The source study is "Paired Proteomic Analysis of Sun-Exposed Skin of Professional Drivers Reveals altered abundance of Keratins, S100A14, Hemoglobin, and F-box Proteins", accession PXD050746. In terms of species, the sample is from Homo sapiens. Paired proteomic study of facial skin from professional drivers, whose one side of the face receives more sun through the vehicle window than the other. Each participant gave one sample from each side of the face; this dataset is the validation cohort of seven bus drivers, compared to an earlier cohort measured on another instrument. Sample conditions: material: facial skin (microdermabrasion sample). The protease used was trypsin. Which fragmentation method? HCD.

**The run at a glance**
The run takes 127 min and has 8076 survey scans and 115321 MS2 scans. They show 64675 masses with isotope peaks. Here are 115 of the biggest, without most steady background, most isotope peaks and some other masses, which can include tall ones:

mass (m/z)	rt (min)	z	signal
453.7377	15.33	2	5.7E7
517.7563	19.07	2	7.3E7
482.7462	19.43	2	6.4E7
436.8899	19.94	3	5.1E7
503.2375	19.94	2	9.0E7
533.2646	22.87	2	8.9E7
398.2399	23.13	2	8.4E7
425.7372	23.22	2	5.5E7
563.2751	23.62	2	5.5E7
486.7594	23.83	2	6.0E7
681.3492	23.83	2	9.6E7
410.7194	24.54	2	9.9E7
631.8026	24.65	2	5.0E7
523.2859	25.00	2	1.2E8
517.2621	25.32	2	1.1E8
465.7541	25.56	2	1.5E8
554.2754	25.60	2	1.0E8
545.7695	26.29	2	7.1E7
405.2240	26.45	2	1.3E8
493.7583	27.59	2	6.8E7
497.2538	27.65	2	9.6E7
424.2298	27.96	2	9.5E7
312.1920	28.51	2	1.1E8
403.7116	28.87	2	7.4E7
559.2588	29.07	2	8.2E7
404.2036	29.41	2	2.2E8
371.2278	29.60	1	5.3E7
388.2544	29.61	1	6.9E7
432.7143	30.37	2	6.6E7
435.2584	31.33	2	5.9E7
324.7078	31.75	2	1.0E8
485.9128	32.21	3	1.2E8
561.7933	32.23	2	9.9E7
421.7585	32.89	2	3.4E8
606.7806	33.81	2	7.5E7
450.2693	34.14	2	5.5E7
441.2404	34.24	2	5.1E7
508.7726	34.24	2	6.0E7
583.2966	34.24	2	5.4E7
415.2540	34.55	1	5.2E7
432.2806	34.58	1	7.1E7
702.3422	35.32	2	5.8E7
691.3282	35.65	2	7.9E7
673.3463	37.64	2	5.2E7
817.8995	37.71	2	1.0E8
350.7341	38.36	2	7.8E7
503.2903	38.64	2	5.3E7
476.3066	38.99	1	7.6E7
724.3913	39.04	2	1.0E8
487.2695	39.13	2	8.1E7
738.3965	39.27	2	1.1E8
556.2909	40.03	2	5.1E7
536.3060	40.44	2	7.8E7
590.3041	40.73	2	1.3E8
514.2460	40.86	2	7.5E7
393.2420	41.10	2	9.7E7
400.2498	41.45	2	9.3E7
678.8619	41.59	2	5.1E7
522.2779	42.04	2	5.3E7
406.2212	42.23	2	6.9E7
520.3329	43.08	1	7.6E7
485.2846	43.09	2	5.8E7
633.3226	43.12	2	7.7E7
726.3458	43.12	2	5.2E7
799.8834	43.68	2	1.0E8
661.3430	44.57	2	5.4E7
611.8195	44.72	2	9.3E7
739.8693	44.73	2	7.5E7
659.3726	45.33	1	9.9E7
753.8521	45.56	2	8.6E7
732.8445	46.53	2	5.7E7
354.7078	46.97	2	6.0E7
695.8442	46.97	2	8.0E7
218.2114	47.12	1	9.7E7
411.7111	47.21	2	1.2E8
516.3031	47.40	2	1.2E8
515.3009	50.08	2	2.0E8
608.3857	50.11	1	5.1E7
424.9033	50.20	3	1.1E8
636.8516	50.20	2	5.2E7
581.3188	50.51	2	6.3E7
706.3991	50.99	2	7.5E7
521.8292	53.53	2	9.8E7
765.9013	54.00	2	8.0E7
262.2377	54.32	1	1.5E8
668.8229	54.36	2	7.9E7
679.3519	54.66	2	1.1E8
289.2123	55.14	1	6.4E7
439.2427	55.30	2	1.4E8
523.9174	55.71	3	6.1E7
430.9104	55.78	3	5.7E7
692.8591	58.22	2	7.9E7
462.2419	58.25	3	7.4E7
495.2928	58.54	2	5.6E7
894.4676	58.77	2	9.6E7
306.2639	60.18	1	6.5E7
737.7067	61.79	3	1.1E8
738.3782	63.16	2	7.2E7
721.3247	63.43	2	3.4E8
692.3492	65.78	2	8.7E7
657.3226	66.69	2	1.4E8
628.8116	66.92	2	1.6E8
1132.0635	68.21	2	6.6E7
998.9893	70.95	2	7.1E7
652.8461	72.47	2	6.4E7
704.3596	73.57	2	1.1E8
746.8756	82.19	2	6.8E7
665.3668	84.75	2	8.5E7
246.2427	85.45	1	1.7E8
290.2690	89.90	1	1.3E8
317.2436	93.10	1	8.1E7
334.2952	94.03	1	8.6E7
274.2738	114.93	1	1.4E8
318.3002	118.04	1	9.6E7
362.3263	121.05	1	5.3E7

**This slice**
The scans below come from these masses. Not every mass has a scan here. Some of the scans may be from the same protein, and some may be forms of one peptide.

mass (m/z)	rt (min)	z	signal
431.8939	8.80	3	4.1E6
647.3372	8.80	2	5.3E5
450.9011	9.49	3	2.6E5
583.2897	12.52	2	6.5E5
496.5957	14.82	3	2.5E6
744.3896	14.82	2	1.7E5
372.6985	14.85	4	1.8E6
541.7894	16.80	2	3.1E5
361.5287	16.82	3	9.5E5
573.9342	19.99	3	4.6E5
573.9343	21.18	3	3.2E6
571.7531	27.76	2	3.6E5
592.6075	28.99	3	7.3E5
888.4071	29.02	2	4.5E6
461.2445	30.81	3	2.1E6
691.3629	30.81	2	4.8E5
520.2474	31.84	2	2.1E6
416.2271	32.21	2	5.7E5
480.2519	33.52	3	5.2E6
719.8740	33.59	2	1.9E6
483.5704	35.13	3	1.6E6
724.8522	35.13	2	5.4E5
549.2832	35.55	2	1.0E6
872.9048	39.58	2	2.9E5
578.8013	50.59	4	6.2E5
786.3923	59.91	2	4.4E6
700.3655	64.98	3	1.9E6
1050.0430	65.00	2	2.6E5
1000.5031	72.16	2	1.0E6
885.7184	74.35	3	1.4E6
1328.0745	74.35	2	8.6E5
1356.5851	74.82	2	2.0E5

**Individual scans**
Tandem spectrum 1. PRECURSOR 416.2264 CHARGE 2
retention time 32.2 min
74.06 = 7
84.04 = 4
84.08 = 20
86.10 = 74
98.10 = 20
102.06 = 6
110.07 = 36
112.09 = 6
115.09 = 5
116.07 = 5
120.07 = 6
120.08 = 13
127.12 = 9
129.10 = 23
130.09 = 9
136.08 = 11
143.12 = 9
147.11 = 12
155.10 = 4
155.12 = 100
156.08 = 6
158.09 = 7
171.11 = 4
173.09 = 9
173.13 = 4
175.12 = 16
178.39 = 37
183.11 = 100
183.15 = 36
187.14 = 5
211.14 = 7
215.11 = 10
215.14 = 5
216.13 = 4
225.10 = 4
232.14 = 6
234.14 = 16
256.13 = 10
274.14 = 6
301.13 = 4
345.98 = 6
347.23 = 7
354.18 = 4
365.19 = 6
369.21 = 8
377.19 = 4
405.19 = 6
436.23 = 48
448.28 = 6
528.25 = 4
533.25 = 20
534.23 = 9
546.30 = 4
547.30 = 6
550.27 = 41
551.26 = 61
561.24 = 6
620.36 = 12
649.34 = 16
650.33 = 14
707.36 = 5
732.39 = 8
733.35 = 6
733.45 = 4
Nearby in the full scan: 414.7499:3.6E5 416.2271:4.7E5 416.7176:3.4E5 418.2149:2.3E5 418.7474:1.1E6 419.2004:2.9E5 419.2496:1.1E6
Peptide: unidentified

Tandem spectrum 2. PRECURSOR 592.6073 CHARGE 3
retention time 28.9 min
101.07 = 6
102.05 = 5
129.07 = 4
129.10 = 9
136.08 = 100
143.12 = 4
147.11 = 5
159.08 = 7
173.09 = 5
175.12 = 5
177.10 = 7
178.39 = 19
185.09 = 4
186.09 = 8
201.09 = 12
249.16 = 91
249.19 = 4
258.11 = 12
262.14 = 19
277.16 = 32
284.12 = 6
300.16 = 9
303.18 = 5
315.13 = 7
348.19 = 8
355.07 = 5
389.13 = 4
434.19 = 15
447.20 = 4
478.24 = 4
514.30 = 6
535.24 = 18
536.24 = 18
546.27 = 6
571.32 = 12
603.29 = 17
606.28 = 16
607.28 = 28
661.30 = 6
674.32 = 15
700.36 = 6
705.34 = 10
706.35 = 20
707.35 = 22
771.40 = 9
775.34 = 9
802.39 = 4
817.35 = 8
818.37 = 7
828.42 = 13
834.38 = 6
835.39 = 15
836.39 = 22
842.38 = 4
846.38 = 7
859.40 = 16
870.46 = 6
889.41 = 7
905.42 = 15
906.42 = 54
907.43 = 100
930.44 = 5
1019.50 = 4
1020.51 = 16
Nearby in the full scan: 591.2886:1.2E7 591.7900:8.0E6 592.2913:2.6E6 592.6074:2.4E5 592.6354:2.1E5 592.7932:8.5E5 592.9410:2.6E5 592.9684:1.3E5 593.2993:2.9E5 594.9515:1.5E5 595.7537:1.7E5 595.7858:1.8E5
Peptide: (cam)-FGQGVDNAAGQAGNEAGR [speculative, 35%]; or none of these [fair, 65%]
From: Suprabasin (SBSN, Q6UWP8), if the peptide is right
Matched peaks: 603.29 y_6 | 859.40 y_9 | 674.32 y_7 | 775.34 b_7 | 177.10 a_1 | 846.38 b_8 | 661.30 b_6 | 101.07 imm Q | 546.27 b_5 | 303.18 y_3 | 102.05 imm E | 175.12 y_1 | 930.44 y_10 | 802.39 y_8 | 842.38 y_9-17 | 447.20 b_4

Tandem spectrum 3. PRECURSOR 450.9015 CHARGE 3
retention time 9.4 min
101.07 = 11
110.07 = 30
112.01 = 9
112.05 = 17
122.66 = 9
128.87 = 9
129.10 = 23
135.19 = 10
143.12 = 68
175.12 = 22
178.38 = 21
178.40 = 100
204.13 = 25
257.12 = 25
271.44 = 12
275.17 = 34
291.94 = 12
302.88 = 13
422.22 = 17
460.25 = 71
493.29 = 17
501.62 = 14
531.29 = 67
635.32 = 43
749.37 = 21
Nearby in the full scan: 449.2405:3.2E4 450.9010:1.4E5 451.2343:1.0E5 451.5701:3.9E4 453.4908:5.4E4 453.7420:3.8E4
Peptide: (cam)-LGHGVNNAAGQAGK [tentative, 55%]; or LGH(cam)GVNNAAGQAGK [speculative, 15%]; or none of these [speculative, 30%]
Too few site-determining ions to place the modification firmly.
From: a variant or close relative of Suprabasin (SBSN, Q6UWP8), if the peptide is right
Matched peaks under the best match: 460.25 y_5 | 143.12 a_1 | 531.29 y_6 | 635.32 b_6 | 275.17 y_3 | 110.07 imm H | 204.13 y_2 | 257.12 int. NAA | 129.10 y_1-18 | 749.37 b_7 | 422.22 b_4 | 101.07 imm Q

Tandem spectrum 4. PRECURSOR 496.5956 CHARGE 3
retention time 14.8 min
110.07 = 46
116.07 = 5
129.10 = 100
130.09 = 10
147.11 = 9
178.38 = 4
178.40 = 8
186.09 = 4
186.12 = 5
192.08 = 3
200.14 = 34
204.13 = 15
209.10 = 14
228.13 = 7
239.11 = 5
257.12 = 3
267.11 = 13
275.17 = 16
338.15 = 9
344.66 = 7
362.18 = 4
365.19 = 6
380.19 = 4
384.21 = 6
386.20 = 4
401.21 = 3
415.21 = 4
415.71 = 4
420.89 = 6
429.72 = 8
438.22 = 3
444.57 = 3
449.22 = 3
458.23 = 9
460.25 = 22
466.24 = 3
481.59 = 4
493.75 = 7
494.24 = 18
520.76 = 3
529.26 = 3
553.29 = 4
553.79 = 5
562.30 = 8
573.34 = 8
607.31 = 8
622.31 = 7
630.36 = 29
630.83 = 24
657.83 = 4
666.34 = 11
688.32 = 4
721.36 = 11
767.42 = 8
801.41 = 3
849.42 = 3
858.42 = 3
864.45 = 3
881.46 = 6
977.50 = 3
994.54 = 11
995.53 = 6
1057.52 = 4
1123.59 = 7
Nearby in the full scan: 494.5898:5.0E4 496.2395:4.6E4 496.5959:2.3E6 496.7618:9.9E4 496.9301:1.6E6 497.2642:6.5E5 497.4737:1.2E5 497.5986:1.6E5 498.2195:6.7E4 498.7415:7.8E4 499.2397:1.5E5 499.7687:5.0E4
Peptide: (cam)-VAHEINHGIGQAGK [good, 85%]; or none of these [speculative, 15%]
From: Suprabasin (SBSN, Q6UWP8)
Matched peaks: 129.10 a_1 | 110.07 imm H | 200.14 a_2 | 630.36 y_7 | 630.83 y_12^2+ | 460.25 y_5 | 494.24 b_4 | 275.17 y_3 | 204.13 y_2 | 209.10 int. AH | 267.11 int. HE | 666.34 y_13^2+ | 721.36 b_6 | 994.54 y_10 | 130.09 y_1-17 | 338.15 int. AHE | 458.23 b_8^2+ | 147.11 y_1 | 767.42 y_8 | 429.72 b_7^2+ | 562.30 y_11^2+ | 573.34 y_6 | 228.13 b_2 | 1123.59 y_11 | 622.31 y_12-17^2+ | 881.46 y_9 | 420.89 y_12^3+ | 384.21 y_8^2+ | 365.19 b_3 | 239.11 int. HE-28 | 553.79 y_11-17^2+ | 186.12 y_2-18 | 657.83 y_13-17^2+ | 553.29 y_11-18^2+ | 386.20 y_4-17 | 186.09 int. GQ | 466.24 a_4 | 449.22 b_8-18^2+ | 257.12 int. GQA | 858.42 b_7 | 444.57 y_13^3+

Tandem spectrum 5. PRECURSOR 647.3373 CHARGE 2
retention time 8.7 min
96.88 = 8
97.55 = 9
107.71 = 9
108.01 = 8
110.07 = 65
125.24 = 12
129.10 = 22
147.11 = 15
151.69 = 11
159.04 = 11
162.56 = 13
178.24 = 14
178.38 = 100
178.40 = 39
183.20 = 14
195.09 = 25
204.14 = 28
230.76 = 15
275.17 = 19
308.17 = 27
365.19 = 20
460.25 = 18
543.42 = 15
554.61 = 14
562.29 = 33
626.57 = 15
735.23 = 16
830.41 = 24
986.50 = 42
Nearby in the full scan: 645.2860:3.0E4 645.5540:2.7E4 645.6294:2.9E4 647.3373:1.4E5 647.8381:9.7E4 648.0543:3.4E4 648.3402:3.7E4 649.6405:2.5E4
Peptide: LGHGVNNAAGQAGK [firm, 99%]
From: a variant or close relative of Suprabasin (SBSN, Q6UWP8)
Matched peaks: 110.07 imm H | 986.50 y_11 | 562.29 y_12^2+ | 204.14 y_2 | 308.17 b_3 | 195.09 int. GH | 830.41 y_9 | 129.10 y_1-18 | 365.19 b_4 | 275.17 y_3 | 460.25 y_5 | 147.11 y_1

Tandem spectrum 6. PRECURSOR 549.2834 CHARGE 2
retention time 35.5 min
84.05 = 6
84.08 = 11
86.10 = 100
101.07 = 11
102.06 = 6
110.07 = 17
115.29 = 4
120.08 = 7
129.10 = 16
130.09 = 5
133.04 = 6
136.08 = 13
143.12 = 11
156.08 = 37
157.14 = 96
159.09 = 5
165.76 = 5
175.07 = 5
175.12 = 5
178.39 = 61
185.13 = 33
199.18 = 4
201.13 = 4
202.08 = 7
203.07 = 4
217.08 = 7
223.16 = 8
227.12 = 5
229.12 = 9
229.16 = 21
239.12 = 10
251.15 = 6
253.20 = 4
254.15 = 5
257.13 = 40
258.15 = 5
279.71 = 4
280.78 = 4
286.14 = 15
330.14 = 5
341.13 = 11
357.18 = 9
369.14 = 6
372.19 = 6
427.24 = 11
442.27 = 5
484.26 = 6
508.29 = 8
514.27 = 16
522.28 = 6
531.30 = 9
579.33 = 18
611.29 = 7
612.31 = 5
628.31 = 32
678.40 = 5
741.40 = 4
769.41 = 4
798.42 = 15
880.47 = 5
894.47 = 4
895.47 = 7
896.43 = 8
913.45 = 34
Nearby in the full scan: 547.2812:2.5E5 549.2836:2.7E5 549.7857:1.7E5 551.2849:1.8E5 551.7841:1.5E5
Peptide: ALDGINSGITH [firm, 99%]
From: Suprabasin (SBSN, Q6UWP8)
Matched peaks: 86.10 imm L/I | 157.14 a_2 | 257.13 y_2 | 156.08 y_1 | 913.45 y_9 | 185.13 b_2 | 628.31 y_6 | 110.07 imm H | 514.27 y_5 | 798.42 y_8 | 286.14 int. LDG | 427.24 y_4 | 239.12 y_2-18 | 357.18 b_4 | 229.12 int. LD | 896.43 y_9-17 | 202.08 int. NS | 611.29 y_6-17 | 372.19 int. GINS | 258.15 int. SGI | 201.13 int. LD-28 | 741.40 y_7

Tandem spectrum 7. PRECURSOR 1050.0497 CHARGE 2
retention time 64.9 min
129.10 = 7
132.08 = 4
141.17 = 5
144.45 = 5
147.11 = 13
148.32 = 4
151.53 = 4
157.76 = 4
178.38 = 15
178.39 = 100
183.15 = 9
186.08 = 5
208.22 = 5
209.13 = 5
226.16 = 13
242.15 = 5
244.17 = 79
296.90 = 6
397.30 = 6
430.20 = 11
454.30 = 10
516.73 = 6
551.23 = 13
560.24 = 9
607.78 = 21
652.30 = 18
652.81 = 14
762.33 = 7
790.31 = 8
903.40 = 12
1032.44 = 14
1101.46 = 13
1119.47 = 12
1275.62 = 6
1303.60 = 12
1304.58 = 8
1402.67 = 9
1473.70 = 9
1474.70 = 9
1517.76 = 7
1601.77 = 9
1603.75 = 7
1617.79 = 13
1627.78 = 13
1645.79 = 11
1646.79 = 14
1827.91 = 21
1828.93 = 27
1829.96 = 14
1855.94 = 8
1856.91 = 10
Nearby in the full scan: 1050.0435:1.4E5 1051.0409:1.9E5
Peptide: RGTDEC(cam)AIESIAVAATPIPK [firm, 99%]
From: Dipeptidyl peptidase 1 (CTSC, P53634)
Matched peaks: 244.17 y_2 | 1828.93 a_18 isotope | 1827.91 a_18 | 607.78 b_11-18^2+ | 652.30 b_12^2+ | 1032.44 b_9 | 1646.79 b_16 isotope | 147.11 y_1 | 1101.46 b_10-18 | 1627.78 b_16-18 | 226.16 y_2-18 | 551.23 b_10-18^2+ | 1617.79 a_16 | 1303.60 b_12 | 1119.47 b_10 | 903.40 b_8 | 1645.79 b_16 | 430.20 b_4 | 454.30 y_4 | 1474.70 b_14 isotope | 1402.67 b_13 | 1473.70 b_14 | 560.24 b_10^2+ | 1855.94 b_18 | 790.31 b_7 | 129.10 y_1-18 | 242.15 int. AVA

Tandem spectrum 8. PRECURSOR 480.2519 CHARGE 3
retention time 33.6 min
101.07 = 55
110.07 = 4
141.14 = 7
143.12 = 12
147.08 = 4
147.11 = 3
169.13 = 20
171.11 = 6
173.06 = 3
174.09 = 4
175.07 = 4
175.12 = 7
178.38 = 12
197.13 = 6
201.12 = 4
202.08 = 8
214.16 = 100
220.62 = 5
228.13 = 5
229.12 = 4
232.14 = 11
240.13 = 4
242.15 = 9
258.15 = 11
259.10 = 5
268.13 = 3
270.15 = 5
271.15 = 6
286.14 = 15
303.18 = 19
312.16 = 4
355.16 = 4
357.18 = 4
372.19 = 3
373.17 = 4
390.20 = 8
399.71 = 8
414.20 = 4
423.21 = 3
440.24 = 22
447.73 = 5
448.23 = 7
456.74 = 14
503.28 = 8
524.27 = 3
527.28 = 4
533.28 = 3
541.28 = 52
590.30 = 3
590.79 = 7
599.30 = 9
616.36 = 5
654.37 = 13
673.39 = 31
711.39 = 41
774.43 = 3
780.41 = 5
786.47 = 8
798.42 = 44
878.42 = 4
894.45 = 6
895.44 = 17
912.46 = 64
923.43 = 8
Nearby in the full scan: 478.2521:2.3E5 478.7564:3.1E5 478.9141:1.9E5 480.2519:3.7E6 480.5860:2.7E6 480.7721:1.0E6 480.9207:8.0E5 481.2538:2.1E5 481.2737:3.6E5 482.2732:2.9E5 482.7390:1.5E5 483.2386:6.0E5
Peptide: (cam)-ALDGINSGITHAGR [fair, 75%]; or none of these [speculative, 25%]
From: Suprabasin (SBSN, Q6UWP8), if the peptide is right
Matched peaks: 214.16 a_2 | 912.46 y_9 | 101.07 a_1 | 541.28 y_5 | 798.42 y_8 | 711.39 y_7 | 440.24 y_4 | 303.18 y_3 | 895.44 y_9-17 | 286.14 int. LDG | 456.74 y_9^2+ | 654.37 y_6 | 143.12 int. GI-28 | 232.14 y_2 | 258.15 int. SGI | 242.15 b_2 | 599.30 y_12^2+ | 202.08 int. NS | 399.71 y_8^2+ | 590.79 y_12-17^2+ | 448.23 y_9-17^2+ | 175.12 y_1 | 894.45 y_9-18 | 171.11 int. GI | 271.15 y_5^2+ | 447.73 y_9-18^2+ | 259.10 int. NSG | 228.13 int. IN | 780.41 y_8-18 | 220.62 y_4^2+ | 229.12 int. LD | 110.07 imm H | 527.28 b_5 | 174.09 int. NS-28 | 357.18 b_3 | 240.13 int. SGI-18 | 414.20 b_4 | 201.12 int. LD-28 | 173.06 int. DG | 372.19 int. GINS | 590.30 y_12-18^2+ | 533.28 y_11-17^2+ | 423.21 y_4-17

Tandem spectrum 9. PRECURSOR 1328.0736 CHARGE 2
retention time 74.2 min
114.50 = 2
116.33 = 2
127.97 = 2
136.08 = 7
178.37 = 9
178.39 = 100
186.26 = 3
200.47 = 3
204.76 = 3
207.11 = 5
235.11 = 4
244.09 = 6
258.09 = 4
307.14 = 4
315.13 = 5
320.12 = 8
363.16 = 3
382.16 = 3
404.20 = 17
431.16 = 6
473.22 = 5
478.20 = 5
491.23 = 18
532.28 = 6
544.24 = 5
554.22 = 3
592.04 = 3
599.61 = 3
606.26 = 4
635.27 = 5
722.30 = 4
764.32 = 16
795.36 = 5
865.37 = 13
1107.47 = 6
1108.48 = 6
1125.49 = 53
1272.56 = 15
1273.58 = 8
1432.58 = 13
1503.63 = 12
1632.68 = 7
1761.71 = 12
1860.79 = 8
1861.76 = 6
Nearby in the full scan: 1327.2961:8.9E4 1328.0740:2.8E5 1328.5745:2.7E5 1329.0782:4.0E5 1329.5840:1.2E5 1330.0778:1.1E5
Peptide: YAQDFGLVEEAC(cam)FPYTGTDSPC(cam)K [firm, 99%]
From: Dipeptidyl peptidase 1 (CTSC, P53634)
Matched peaks: 1125.49 y_10 | 491.23 y_4 | 404.20 y_3 | 764.32 y_7 | 1272.56 y_11 | 1432.58 y_12 | 865.37 y_8 | 1503.63 y_13 | 1761.71 y_15 | 320.12 int. DFG | 1860.79 y_16 | 136.08 imm Y | 1632.68 y_14 | 244.09 int. QD | 1108.48 y_10-17 | 1107.47 y_10-18 | 315.13 int. AQD | 635.27 int. PYTGTD | 473.22 y_4-18 | 478.20 b_4 | 795.36 b_7 | 207.11 a_2 | 307.14 y_2 | 258.09 int. PC(cam) | 606.26 y_5 | 235.11 b_2 | 363.16 b_3

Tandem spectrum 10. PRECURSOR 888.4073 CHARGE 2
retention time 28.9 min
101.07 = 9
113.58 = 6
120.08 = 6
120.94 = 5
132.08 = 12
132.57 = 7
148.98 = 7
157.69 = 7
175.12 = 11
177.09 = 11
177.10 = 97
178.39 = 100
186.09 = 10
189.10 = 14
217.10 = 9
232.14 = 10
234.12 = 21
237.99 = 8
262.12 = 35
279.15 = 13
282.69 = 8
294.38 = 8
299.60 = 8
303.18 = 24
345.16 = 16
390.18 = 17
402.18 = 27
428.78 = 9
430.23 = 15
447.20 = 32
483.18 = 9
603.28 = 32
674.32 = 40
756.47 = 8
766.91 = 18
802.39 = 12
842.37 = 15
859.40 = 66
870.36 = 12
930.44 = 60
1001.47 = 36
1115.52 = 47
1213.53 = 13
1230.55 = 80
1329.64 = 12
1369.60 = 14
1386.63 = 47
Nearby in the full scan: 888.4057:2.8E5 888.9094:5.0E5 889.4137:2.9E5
Peptide: (cam)-FGQGVDNAAGQAGNEAGR [fair, 70%]; or none of these [speculative, 30%]
From: Suprabasin (SBSN, Q6UWP8), if the peptide is right
Matched peaks: 177.10 a_1 | 1230.55 b_13 | 859.40 y_9 | 930.44 y_10 | 1115.52 y_12 | 1386.63 y_15 | 674.32 y_7 | 1001.47 y_11 | 262.12 b_2 | 447.20 b_4 | 603.28 y_6 | 303.18 y_3 | 234.12 a_2 | 390.18 b_3 | 842.37 y_9-17 | 1369.60 y_15-17 | 1213.53 b_13-17 | 802.39 y_8 | 175.12 y_1 | 232.14 y_2 | 186.09 int. GQ | 101.07 imm Q | 120.08 imm F

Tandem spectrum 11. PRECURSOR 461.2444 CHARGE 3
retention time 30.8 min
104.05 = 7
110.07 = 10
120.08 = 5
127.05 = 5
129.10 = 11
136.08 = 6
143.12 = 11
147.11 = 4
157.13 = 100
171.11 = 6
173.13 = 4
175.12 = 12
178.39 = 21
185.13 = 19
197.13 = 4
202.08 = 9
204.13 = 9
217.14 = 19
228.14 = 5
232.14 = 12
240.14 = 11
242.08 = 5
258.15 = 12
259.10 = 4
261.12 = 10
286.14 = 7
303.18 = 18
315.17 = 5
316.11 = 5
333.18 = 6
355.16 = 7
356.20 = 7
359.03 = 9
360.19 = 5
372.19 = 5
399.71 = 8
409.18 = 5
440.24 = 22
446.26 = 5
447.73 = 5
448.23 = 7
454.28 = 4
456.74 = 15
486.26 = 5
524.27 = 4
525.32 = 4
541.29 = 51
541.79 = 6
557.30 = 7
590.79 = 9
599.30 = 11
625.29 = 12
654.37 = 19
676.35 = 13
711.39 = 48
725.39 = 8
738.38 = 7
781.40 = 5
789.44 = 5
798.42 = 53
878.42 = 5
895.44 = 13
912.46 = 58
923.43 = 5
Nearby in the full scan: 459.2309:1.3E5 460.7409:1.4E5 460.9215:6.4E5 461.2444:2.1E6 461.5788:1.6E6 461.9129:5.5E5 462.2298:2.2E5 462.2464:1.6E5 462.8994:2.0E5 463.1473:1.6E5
Against scan 6, this peptide measures about 284.16 Da heavier. Recurring here: that scan's b_2. Shifted by that mass: scan 6's y_1 to 440.24 (y_4 here), y_2 to 541.29 (y_5 here), y_4 to 711.39 (y_7 here), y_5 to 798.42 (y_8 here), y_6 to 912.46 (y_9 here).
Peptide: ALDGINSGITHAGR [firm, 99%]
From: Suprabasin (SBSN, Q6UWP8)
Matched peaks: 157.13 a_2 | 912.46 y_9 | 798.42 y_8 | 541.29 y_5 | 711.39 y_7 | 440.24 y_4 | 654.37 y_6 | 185.13 b_2 | 303.18 y_3 | 456.74 y_9^2+ | 895.44 y_9-17 | 232.14 y_2 | 175.12 y_1 | 258.15 int. SGI | 599.30 y_12^2+ | 240.14 int. SGI-18 | 143.12 int. GI-28 | 110.07 imm H | 202.08 int. NS | 590.79 y_12-17^2+ | 399.71 y_8^2+ | 286.14 int. LDG | 448.23 y_9-17^2+ | 356.20 y_7^2+ | 541.79 y_11^2+ | 171.11 int. GI | 315.17 int. INS | 447.73 y_9-18^2+ | 228.14 int. IN | 372.19 int. GINS | 781.40 y_8-17 | 259.10 int. NSG

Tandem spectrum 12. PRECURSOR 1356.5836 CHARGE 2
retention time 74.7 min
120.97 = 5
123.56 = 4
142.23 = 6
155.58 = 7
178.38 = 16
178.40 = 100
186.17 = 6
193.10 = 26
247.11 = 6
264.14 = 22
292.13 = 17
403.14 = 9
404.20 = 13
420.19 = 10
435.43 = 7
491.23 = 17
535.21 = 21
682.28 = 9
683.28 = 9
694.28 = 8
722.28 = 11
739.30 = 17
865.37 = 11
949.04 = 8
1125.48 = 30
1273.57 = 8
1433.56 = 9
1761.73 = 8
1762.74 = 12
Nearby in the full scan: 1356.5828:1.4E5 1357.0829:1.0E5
Peptide: (cam)-YAQDFGLVEEAC(cam)FPYTGTDSPC(cam)K [tentative, 40%]; or none of these [tentative, 60%]
From: Dipeptidyl peptidase 1 (CTSC, P53634), if the peptide is right
Matched peaks: 1125.48 y_10 | 193.10 a_1 | 264.14 a_2 | 535.21 b_4 | 739.30 b_6 | 292.13 b_2 | 491.23 y_4 | 404.20 y_3 | 1762.74 y_15 isotope | 722.28 b_6-17 | 865.37 y_8 | 420.19 b_3 | 682.28 b_5 | 1761.73 y_15

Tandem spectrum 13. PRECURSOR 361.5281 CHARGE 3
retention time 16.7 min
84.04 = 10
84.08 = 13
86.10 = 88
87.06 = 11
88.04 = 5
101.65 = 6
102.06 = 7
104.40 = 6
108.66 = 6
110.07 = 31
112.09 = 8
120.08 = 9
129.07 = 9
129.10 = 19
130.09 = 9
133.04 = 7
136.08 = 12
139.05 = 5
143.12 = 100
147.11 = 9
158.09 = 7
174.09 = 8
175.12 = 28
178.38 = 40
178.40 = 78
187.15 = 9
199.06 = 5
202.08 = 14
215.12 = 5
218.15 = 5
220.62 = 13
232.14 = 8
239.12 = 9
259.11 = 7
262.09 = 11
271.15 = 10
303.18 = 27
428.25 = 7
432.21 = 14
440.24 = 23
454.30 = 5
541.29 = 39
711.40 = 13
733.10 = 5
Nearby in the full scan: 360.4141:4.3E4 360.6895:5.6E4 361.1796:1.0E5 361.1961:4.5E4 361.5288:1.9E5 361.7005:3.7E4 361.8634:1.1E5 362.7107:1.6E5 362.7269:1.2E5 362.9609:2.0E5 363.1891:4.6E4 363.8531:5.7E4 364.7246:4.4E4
Against scan 11, the neutral mass is about 299.15 Da lighter. The peaks in common include scan 11's y_1, y_2, y_3, y_4, y_5 and y_7.
Peptide: GINSGITHAGR [firm, 99%]
From: Suprabasin (SBSN, Q6UWP8)
Matched peaks: 143.12 a_2 | 86.10 imm L/I | 541.29 y_5 | 110.07 imm H | 175.12 y_1 | 303.18 y_3 | 440.24 y_4 | 202.08 int. NS | 220.62 y_4^2+ | 711.40 y_7 | 87.06 imm N | 271.15 y_5^2+ | 239.12 int. TH | 129.07 int. AG | 112.09 imm R-17 | 174.09 int. NS-28 | 232.14 y_2 | 259.11 int. NSG | 158.09 y_1-17 | 215.12 y_2-17

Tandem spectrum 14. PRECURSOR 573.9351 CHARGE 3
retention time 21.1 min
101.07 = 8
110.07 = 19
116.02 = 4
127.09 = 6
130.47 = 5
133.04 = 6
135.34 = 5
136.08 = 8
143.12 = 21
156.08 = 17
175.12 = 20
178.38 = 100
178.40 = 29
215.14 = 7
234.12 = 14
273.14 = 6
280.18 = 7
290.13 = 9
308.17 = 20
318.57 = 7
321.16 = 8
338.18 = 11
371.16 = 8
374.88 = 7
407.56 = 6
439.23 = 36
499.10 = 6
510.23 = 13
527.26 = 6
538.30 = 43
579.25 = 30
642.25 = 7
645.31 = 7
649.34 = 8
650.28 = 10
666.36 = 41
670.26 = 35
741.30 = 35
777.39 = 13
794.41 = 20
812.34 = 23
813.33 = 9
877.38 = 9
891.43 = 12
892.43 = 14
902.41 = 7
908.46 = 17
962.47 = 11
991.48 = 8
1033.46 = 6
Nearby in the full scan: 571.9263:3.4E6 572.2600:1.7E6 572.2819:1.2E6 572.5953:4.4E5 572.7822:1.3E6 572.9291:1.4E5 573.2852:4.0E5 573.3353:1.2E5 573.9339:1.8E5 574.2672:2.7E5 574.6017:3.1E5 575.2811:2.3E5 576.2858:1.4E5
Peptide: (cam)-IHSDC(cam)AANQQVTYR [tentative, 50%]; or IH(cam)SDC(cam)AANQQVTYR [speculative, 20%]; or none of these [speculative, 30%]
Too few site-determining ions to place the modification firmly.
From: Desmoglein-1 (DSG1, Q02413), if the peptide is right
Matched peaks under the best match: 538.30 y_4 | 666.36 y_5 | 439.23 y_3 | 741.30 b_6 | 670.26 b_5 | 812.34 b_7 | 143.12 a_1 | 794.41 y_6 | 308.17 b_2 | 175.12 y_1 | 110.07 imm H | 908.46 y_7 | 777.39 y_6-17 | 510.23 b_4 | 891.43 y_7-17 | 338.18 y_2 | 962.47 y_8-17 | 101.07 imm Q | 649.34 y_5-17 | 136.08 imm Y | 371.16 b_6^2+ | 321.16 y_2-17 | 280.18 a_2 | 133.04 imm C(cam)

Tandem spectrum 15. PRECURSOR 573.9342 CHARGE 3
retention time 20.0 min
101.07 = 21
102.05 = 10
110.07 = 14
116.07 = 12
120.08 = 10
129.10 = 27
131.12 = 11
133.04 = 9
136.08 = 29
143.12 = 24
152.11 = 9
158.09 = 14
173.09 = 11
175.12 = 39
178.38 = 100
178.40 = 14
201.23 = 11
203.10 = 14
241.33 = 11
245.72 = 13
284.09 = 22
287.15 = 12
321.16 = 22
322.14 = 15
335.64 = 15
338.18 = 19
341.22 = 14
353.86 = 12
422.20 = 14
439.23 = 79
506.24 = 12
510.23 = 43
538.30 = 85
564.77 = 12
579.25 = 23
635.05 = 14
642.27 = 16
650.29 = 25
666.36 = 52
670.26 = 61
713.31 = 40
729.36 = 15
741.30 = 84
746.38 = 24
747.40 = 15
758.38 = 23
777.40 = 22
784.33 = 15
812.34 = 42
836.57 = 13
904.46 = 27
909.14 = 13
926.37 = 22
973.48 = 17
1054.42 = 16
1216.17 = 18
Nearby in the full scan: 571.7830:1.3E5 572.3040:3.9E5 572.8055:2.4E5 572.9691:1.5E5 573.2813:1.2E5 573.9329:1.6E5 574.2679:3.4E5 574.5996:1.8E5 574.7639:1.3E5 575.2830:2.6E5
Peptide: (cam)-IHSDC(cam)AANQQVTYR [fair, 70%]; or none of these [speculative, 30%]
From: Desmoglein-1 (DSG1, Q02413), if the peptide is right
Matched peaks: 538.30 y_4 | 741.30 b_6 | 439.23 y_3 | 670.26 b_5 | 666.36 y_5 | 510.23 b_4 | 812.34 b_7 | 713.31 a_6 | 175.12 y_1 | 136.08 imm Y | 143.12 a_1 | 321.16 y_2-17 | 777.40 y_6-17 | 101.07 imm Q | 338.18 y_2 | 642.27 a_5 | 335.64 b_5^2+ | 110.07 imm H | 158.09 y_1-17 | 422.20 y_3-17 | 133.04 imm C(cam)

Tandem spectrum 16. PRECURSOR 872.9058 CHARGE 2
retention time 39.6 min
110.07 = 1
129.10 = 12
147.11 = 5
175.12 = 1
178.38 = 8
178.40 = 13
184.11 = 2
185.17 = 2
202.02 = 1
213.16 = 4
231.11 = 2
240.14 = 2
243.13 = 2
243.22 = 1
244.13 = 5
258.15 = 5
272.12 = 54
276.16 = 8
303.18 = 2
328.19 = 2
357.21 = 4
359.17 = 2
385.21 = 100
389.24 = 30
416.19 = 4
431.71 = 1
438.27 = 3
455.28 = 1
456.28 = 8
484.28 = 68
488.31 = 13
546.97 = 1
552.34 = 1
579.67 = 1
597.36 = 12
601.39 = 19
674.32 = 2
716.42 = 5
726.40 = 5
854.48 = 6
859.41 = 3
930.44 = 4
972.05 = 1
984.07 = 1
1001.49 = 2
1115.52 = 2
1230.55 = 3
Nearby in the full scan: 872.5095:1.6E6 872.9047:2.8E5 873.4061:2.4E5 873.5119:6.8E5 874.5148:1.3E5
Peptide: (+26)-FGQGVDNAAGQAGNEAGR [tentative, 40%]; or none of these [tentative, 60%]
From: Suprabasin (SBSN, Q6UWP8), if the peptide is right
Matched peaks: 416.19 b_4 | 930.44 y_10 | 1230.55 y_13 | 859.41 y_9 | 359.17 b_3 | 674.32 y_7 | 1115.52 y_12 | 231.11 b_2 | 303.18 y_3 | 175.12 y_1

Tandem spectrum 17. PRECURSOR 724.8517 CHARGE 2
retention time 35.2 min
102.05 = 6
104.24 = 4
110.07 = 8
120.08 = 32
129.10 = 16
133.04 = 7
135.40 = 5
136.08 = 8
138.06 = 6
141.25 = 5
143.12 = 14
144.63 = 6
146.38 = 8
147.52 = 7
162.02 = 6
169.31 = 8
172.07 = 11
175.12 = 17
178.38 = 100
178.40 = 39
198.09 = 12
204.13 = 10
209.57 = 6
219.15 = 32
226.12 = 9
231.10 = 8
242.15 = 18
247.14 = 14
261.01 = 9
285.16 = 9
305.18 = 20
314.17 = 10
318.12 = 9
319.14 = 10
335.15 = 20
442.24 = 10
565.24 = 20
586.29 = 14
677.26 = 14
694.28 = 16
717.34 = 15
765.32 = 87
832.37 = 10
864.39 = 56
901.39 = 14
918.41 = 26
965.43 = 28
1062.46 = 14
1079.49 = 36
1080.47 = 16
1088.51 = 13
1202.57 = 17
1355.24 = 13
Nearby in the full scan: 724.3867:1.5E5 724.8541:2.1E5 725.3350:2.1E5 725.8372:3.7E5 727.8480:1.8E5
Peptide: VFNGLSNMGSHTGK [firm, 99%]
From: Suprabasin (SBSN, Q6UWP8)
Matched peaks: 219.15 a_2 | 120.08 imm F | 918.41 y_9 | 305.18 y_3 | 1202.57 y_12 | 129.10 y_1-18 | 717.34 y_7 | 247.14 b_2 | 586.29 y_6 | 901.39 y_9-17 | 1088.51 y_11 | 204.13 y_2 | 442.24 y_4 | 319.14 int. FNG | 285.16 int. NGL | 110.07 imm H

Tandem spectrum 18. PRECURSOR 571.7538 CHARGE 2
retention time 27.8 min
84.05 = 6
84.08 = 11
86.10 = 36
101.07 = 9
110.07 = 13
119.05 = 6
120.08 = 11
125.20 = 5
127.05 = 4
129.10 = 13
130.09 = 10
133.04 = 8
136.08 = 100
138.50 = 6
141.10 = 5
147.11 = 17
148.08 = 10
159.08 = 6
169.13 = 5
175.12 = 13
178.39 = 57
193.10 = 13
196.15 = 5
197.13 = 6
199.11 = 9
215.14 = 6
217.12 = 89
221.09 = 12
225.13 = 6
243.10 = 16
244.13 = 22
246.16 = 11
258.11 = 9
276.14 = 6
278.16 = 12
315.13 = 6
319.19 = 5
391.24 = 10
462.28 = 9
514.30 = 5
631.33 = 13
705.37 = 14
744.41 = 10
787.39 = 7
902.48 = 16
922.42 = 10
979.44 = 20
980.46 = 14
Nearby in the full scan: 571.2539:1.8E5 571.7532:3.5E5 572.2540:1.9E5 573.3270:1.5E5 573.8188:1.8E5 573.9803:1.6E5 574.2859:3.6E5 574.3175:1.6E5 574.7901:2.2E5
Peptide: YGGC(cam)NEALMK [firm, 99%]
From: Dipeptidyl peptidase 1 (CTSC, P53634)
Matched peaks: 136.08 imm Y | 86.10 imm L/I | 979.44 y_9 | 147.11 y_1 | 705.37 y_6 | 193.10 a_2 | 129.10 y_1-18 | 278.16 y_2 | 221.09 b_2 | 84.08 imm K-17 | 391.24 y_3 | 130.09 y_1-17 | 922.42 y_8 | 462.28 y_4 | 133.04 imm C(cam) | 84.05 imm E-18 | 315.13 int. NEA

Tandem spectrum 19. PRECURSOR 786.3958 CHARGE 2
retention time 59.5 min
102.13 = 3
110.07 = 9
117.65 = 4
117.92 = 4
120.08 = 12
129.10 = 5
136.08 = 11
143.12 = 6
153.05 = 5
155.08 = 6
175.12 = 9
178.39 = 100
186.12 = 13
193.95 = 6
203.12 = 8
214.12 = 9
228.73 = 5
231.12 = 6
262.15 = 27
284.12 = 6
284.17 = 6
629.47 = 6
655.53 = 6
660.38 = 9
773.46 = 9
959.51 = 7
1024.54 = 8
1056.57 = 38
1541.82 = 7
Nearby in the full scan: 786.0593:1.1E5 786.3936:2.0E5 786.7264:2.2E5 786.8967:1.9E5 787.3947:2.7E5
Peptide: VMGNNPADLLAVDSR [firm, 99%]
From: Desmoglein-1 (DSG1, Q02413)
Matched peaks: 1056.57 y_10 | 262.15 y_2 | 773.46 y_7 | 660.38 y_6 | 175.12 y_1 | 203.12 a_2 | 959.51 y_9 | 284.12 int. PAD | 231.12 b_2

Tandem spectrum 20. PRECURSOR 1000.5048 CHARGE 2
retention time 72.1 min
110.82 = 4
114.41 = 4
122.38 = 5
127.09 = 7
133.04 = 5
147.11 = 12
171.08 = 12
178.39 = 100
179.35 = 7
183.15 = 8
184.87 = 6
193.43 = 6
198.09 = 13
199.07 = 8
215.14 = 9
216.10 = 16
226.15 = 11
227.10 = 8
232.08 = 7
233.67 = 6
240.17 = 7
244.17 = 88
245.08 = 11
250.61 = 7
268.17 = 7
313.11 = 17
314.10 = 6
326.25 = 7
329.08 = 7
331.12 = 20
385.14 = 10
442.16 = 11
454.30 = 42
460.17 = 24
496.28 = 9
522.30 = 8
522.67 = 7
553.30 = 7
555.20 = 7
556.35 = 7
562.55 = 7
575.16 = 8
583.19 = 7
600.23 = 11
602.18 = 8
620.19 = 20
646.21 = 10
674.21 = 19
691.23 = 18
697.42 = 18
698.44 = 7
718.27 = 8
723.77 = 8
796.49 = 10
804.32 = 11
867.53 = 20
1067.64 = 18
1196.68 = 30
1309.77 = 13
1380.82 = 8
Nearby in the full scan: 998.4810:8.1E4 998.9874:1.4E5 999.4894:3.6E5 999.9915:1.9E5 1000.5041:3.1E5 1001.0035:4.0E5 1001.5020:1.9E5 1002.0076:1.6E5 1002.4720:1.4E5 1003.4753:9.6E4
Against scan 7, the neutral mass is about 99.09 Da lighter. Recurring here: that scan's y_1, y_2 and y_4. Moved by the same mass: that scan's b_7 to 691.23 (b_6 here), b_8 to 804.32 (b_7 here).
Peptide: (cam)-GTDEC(cam)AIESIAVAATPIPK [fair, 70%]; or none of these [speculative, 30%]
From: Dipeptidyl peptidase 1 (CTSC, P53634), if the peptide is right
Matched peaks: 244.17 y_2 | 454.30 y_4 | 1196.68 y_12 | 460.17 b_4 | 620.19 b_5 | 867.53 y_9 | 331.12 b_3 | 691.23 b_6 | 697.42 y_7 | 1067.64 y_11 | 313.11 b_3-18 | 216.10 b_2 | 198.09 b_2-18 | 1309.77 y_13 | 147.11 y_1 | 245.08 int. DE | 226.15 y_2-18 | 804.32 b_7 | 442.16 b_4-18 | 796.49 y_8 | 1380.82 y_14 | 602.18 b_5-18 | 232.08 int. C(cam)A | 133.04 imm C(cam)

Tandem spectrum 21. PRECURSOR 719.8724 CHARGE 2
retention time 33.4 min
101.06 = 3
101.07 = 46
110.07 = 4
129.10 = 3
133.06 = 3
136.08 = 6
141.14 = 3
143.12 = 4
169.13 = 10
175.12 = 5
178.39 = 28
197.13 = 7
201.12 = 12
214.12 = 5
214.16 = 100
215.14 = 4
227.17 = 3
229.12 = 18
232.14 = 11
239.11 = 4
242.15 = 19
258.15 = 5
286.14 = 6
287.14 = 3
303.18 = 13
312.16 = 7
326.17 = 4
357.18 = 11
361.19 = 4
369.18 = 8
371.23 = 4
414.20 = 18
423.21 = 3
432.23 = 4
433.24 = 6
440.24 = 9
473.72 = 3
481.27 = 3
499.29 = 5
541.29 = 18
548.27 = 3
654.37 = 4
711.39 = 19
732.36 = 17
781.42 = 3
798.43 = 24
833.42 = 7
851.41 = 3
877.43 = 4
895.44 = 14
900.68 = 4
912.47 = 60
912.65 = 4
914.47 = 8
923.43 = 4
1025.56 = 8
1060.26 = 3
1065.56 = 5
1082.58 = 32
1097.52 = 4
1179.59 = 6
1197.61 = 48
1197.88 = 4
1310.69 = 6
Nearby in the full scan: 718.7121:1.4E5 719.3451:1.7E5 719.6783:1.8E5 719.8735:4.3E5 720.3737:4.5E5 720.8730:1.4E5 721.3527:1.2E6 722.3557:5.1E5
Against scan 11, this peptide measures about 57.02 Da heavier. The peaks in common include that scan's y_2, y_3, y_4, y_5, y_6, y_7, y_8 and y_9. Moved by the same mass: that scan's b_2 to 242.15.
Peptide: (cam)-ALDGINSGITHAGR [good, 85%]; or none of these [speculative, 15%]
From: Suprabasin (SBSN, Q6UWP8)
Matched peaks: 214.16 a_2 | 912.47 y_9 | 1197.61 y_12 | 101.07 a_1 | 1082.58 y_11 | 798.43 y_8 | 711.39 y_7 | 242.15 b_2 | 229.12 int. LD | 541.29 y_5 | 414.20 b_4 | 895.44 y_9-17 | 303.18 y_3 | 201.12 int. LD-28 | 357.18 b_3 | 232.14 y_2 | 440.24 y_4 | 1025.56 y_10 | 1179.59 y_12-18 | 1310.69 y_13 | 286.14 int. LDG | 1065.56 y_11-17 | 258.15 int. SGI | 175.12 y_1 | 239.11 int. TH | 110.07 imm H | 654.37 y_6 | 423.21 y_4-17

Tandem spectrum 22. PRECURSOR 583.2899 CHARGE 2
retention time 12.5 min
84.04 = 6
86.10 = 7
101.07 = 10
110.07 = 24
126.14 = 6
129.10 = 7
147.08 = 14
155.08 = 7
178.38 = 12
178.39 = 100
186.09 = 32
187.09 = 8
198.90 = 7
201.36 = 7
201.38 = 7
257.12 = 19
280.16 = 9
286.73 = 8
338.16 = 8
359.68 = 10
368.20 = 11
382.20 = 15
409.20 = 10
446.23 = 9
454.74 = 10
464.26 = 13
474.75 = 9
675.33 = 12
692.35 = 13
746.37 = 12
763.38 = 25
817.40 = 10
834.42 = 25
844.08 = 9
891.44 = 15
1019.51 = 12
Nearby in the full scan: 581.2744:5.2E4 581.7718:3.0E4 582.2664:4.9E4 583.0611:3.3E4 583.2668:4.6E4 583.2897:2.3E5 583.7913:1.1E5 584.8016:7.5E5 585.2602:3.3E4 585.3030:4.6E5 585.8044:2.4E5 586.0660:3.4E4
Peptide: LGHGVNNAAGQAG [firm, 99%]
From: a variant or close relative of Suprabasin (SBSN, Q6UWP8)
Matched peaks: 186.09 int. NA | 763.38 b_8 | 834.42 b_9 | 110.07 imm H | 257.12 y_3-18 | 382.20 b_8^2+ | 891.44 b_10 | 147.08 y_2 | 464.26 b_5 | 692.35 b_7 | 675.33 b_7-17 | 746.37 b_8-17 | 1019.51 b_11 | 409.20 b_9-17^2+ | 817.40 b_9-17 | 101.07 imm Q | 446.23 b_10^2+ | 338.16 b_7-17^2+ | 86.10 imm L/I | 84.04 imm Q-17

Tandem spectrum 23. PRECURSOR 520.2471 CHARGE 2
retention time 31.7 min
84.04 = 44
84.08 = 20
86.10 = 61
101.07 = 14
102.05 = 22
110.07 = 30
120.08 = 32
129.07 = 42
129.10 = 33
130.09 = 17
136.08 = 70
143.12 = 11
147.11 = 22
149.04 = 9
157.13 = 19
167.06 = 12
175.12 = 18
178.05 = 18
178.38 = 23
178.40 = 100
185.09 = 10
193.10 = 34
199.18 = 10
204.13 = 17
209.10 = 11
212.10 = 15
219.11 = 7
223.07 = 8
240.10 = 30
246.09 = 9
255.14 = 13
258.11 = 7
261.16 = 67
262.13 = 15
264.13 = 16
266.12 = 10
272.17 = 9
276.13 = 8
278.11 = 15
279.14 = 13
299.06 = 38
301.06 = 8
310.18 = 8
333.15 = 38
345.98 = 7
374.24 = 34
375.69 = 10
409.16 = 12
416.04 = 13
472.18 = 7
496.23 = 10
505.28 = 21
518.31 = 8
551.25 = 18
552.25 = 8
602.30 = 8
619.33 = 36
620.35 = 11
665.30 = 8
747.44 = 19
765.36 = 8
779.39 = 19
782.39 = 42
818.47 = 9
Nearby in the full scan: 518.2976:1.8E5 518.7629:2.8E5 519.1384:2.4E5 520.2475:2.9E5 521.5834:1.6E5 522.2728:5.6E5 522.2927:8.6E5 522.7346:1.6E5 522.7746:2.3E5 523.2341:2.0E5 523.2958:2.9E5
Peptide: EQYNMLGGK [firm, 99%]
From: Desmoglein-1 (DSG1, Q02413)
Matched peaks: 136.08 imm Y | 261.16 y_3 | 86.10 imm L/I | 84.04 imm E-18 | 782.39 y_7 | 619.33 y_6 | 374.24 y_4 | 129.10 y_1-18 | 240.10 b_2-18 | 102.05 a_1 | 147.11 y_1 | 505.28 y_5 | 84.08 imm K-17 | 204.13 y_2 | 130.09 y_1-17 | 101.07 imm Q | 765.36 y_7-17 | 602.30 y_6-17 | 258.11 b_2

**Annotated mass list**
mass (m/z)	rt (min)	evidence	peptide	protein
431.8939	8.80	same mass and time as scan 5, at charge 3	LGHGVNNAAGQAGK	a variant or close relative of SBSN
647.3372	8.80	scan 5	LGHGVNNAAGQAGK	a variant or close relative of SBSN
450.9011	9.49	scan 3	(cam)-LGHGVNNAAGQAGK (uncertain)	a variant or close relative of SBSN, if the peptide is right
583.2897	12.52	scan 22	LGHGVNNAAGQAG	a variant or close relative of SBSN
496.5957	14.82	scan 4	(cam)-VAHEINHGIGQAGK	SBSN
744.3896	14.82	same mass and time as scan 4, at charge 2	(cam)-VAHEINHGIGQAGK	SBSN
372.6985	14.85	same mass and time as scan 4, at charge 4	(cam)-VAHEINHGIGQAGK	SBSN
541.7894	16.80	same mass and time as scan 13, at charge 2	GINSGITHAGR	SBSN
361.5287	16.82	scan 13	GINSGITHAGR	SBSN
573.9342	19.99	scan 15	(cam)-IHSDC(cam)AANQQVTYR (uncertain)	DSG1, if the peptide is right
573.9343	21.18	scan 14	(cam)-IHSDC(cam)AANQQVTYR (uncertain)	DSG1, if the peptide is right
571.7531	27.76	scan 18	YGGC(cam)NEALMK	CTSC
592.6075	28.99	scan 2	(cam)-FGQGVDNAAGQAGNEAGR (only a guess)	SBSN, if the peptide is right
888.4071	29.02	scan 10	(cam)-FGQGVDNAAGQAGNEAGR (uncertain)	SBSN, if the peptide is right
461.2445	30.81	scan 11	ALDGINSGITHAGR	SBSN
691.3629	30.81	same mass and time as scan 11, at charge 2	ALDGINSGITHAGR	SBSN
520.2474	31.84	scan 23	EQYNMLGGK	DSG1
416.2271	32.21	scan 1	unknown	-
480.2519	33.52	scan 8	(cam)-ALDGINSGITHAGR (uncertain)	SBSN, if the peptide is right
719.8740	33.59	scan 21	(cam)-ALDGINSGITHAGR	SBSN
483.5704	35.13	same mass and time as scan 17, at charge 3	VFNGLSNMGSHTGK	SBSN
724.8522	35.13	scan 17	VFNGLSNMGSHTGK	SBSN
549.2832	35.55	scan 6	ALDGINSGITH	SBSN
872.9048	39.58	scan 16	(+26)-FGQGVDNAAGQAGNEAGR (only a guess)	SBSN, if the peptide is right
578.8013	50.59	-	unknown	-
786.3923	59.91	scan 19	VMGNNPADLLAVDSR	DSG1
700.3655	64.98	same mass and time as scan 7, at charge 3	RGTDEC(cam)AIESIAVAATPIPK	CTSC
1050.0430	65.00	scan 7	RGTDEC(cam)AIESIAVAATPIPK	CTSC
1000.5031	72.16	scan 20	(cam)-GTDEC(cam)AIESIAVAATPIPK (uncertain)	CTSC, if the peptide is right
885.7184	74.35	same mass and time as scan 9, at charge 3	YAQDFGLVEEAC(cam)FPYTGTDSPC(cam)K	CTSC
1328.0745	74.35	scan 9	YAQDFGLVEEAC(cam)FPYTGTDSPC(cam)K	CTSC
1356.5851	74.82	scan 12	(cam)-YAQDFGLVEEAC(cam)FPYTGTDSPC(cam)K (only a guess)	CTSC, if the peptide is right

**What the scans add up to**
- Scans 4, 5, 6, 11, 13, 17, 21 and 22: 7 peptides of Suprabasin (SBSN, Q6UWP8) or of its close relatives. Scans 2, 3, 8, 10 and 16 may belong here too.
- Scans 7, 9 and 18: 3 peptides of Dipeptidyl peptidase 1 (CTSC, P53634). These scans cover residues 310-332, 352-361 and 443-462 of its 463 residues. Scans 12 and 20 may belong here too.
- Scans 19 and 23: 2 peptides of Desmoglein-1 (DSG1, Q02413). These scans cover residues 424-438 and 451-459 of its 1049 residues. Scans 14 and 15 may belong here too.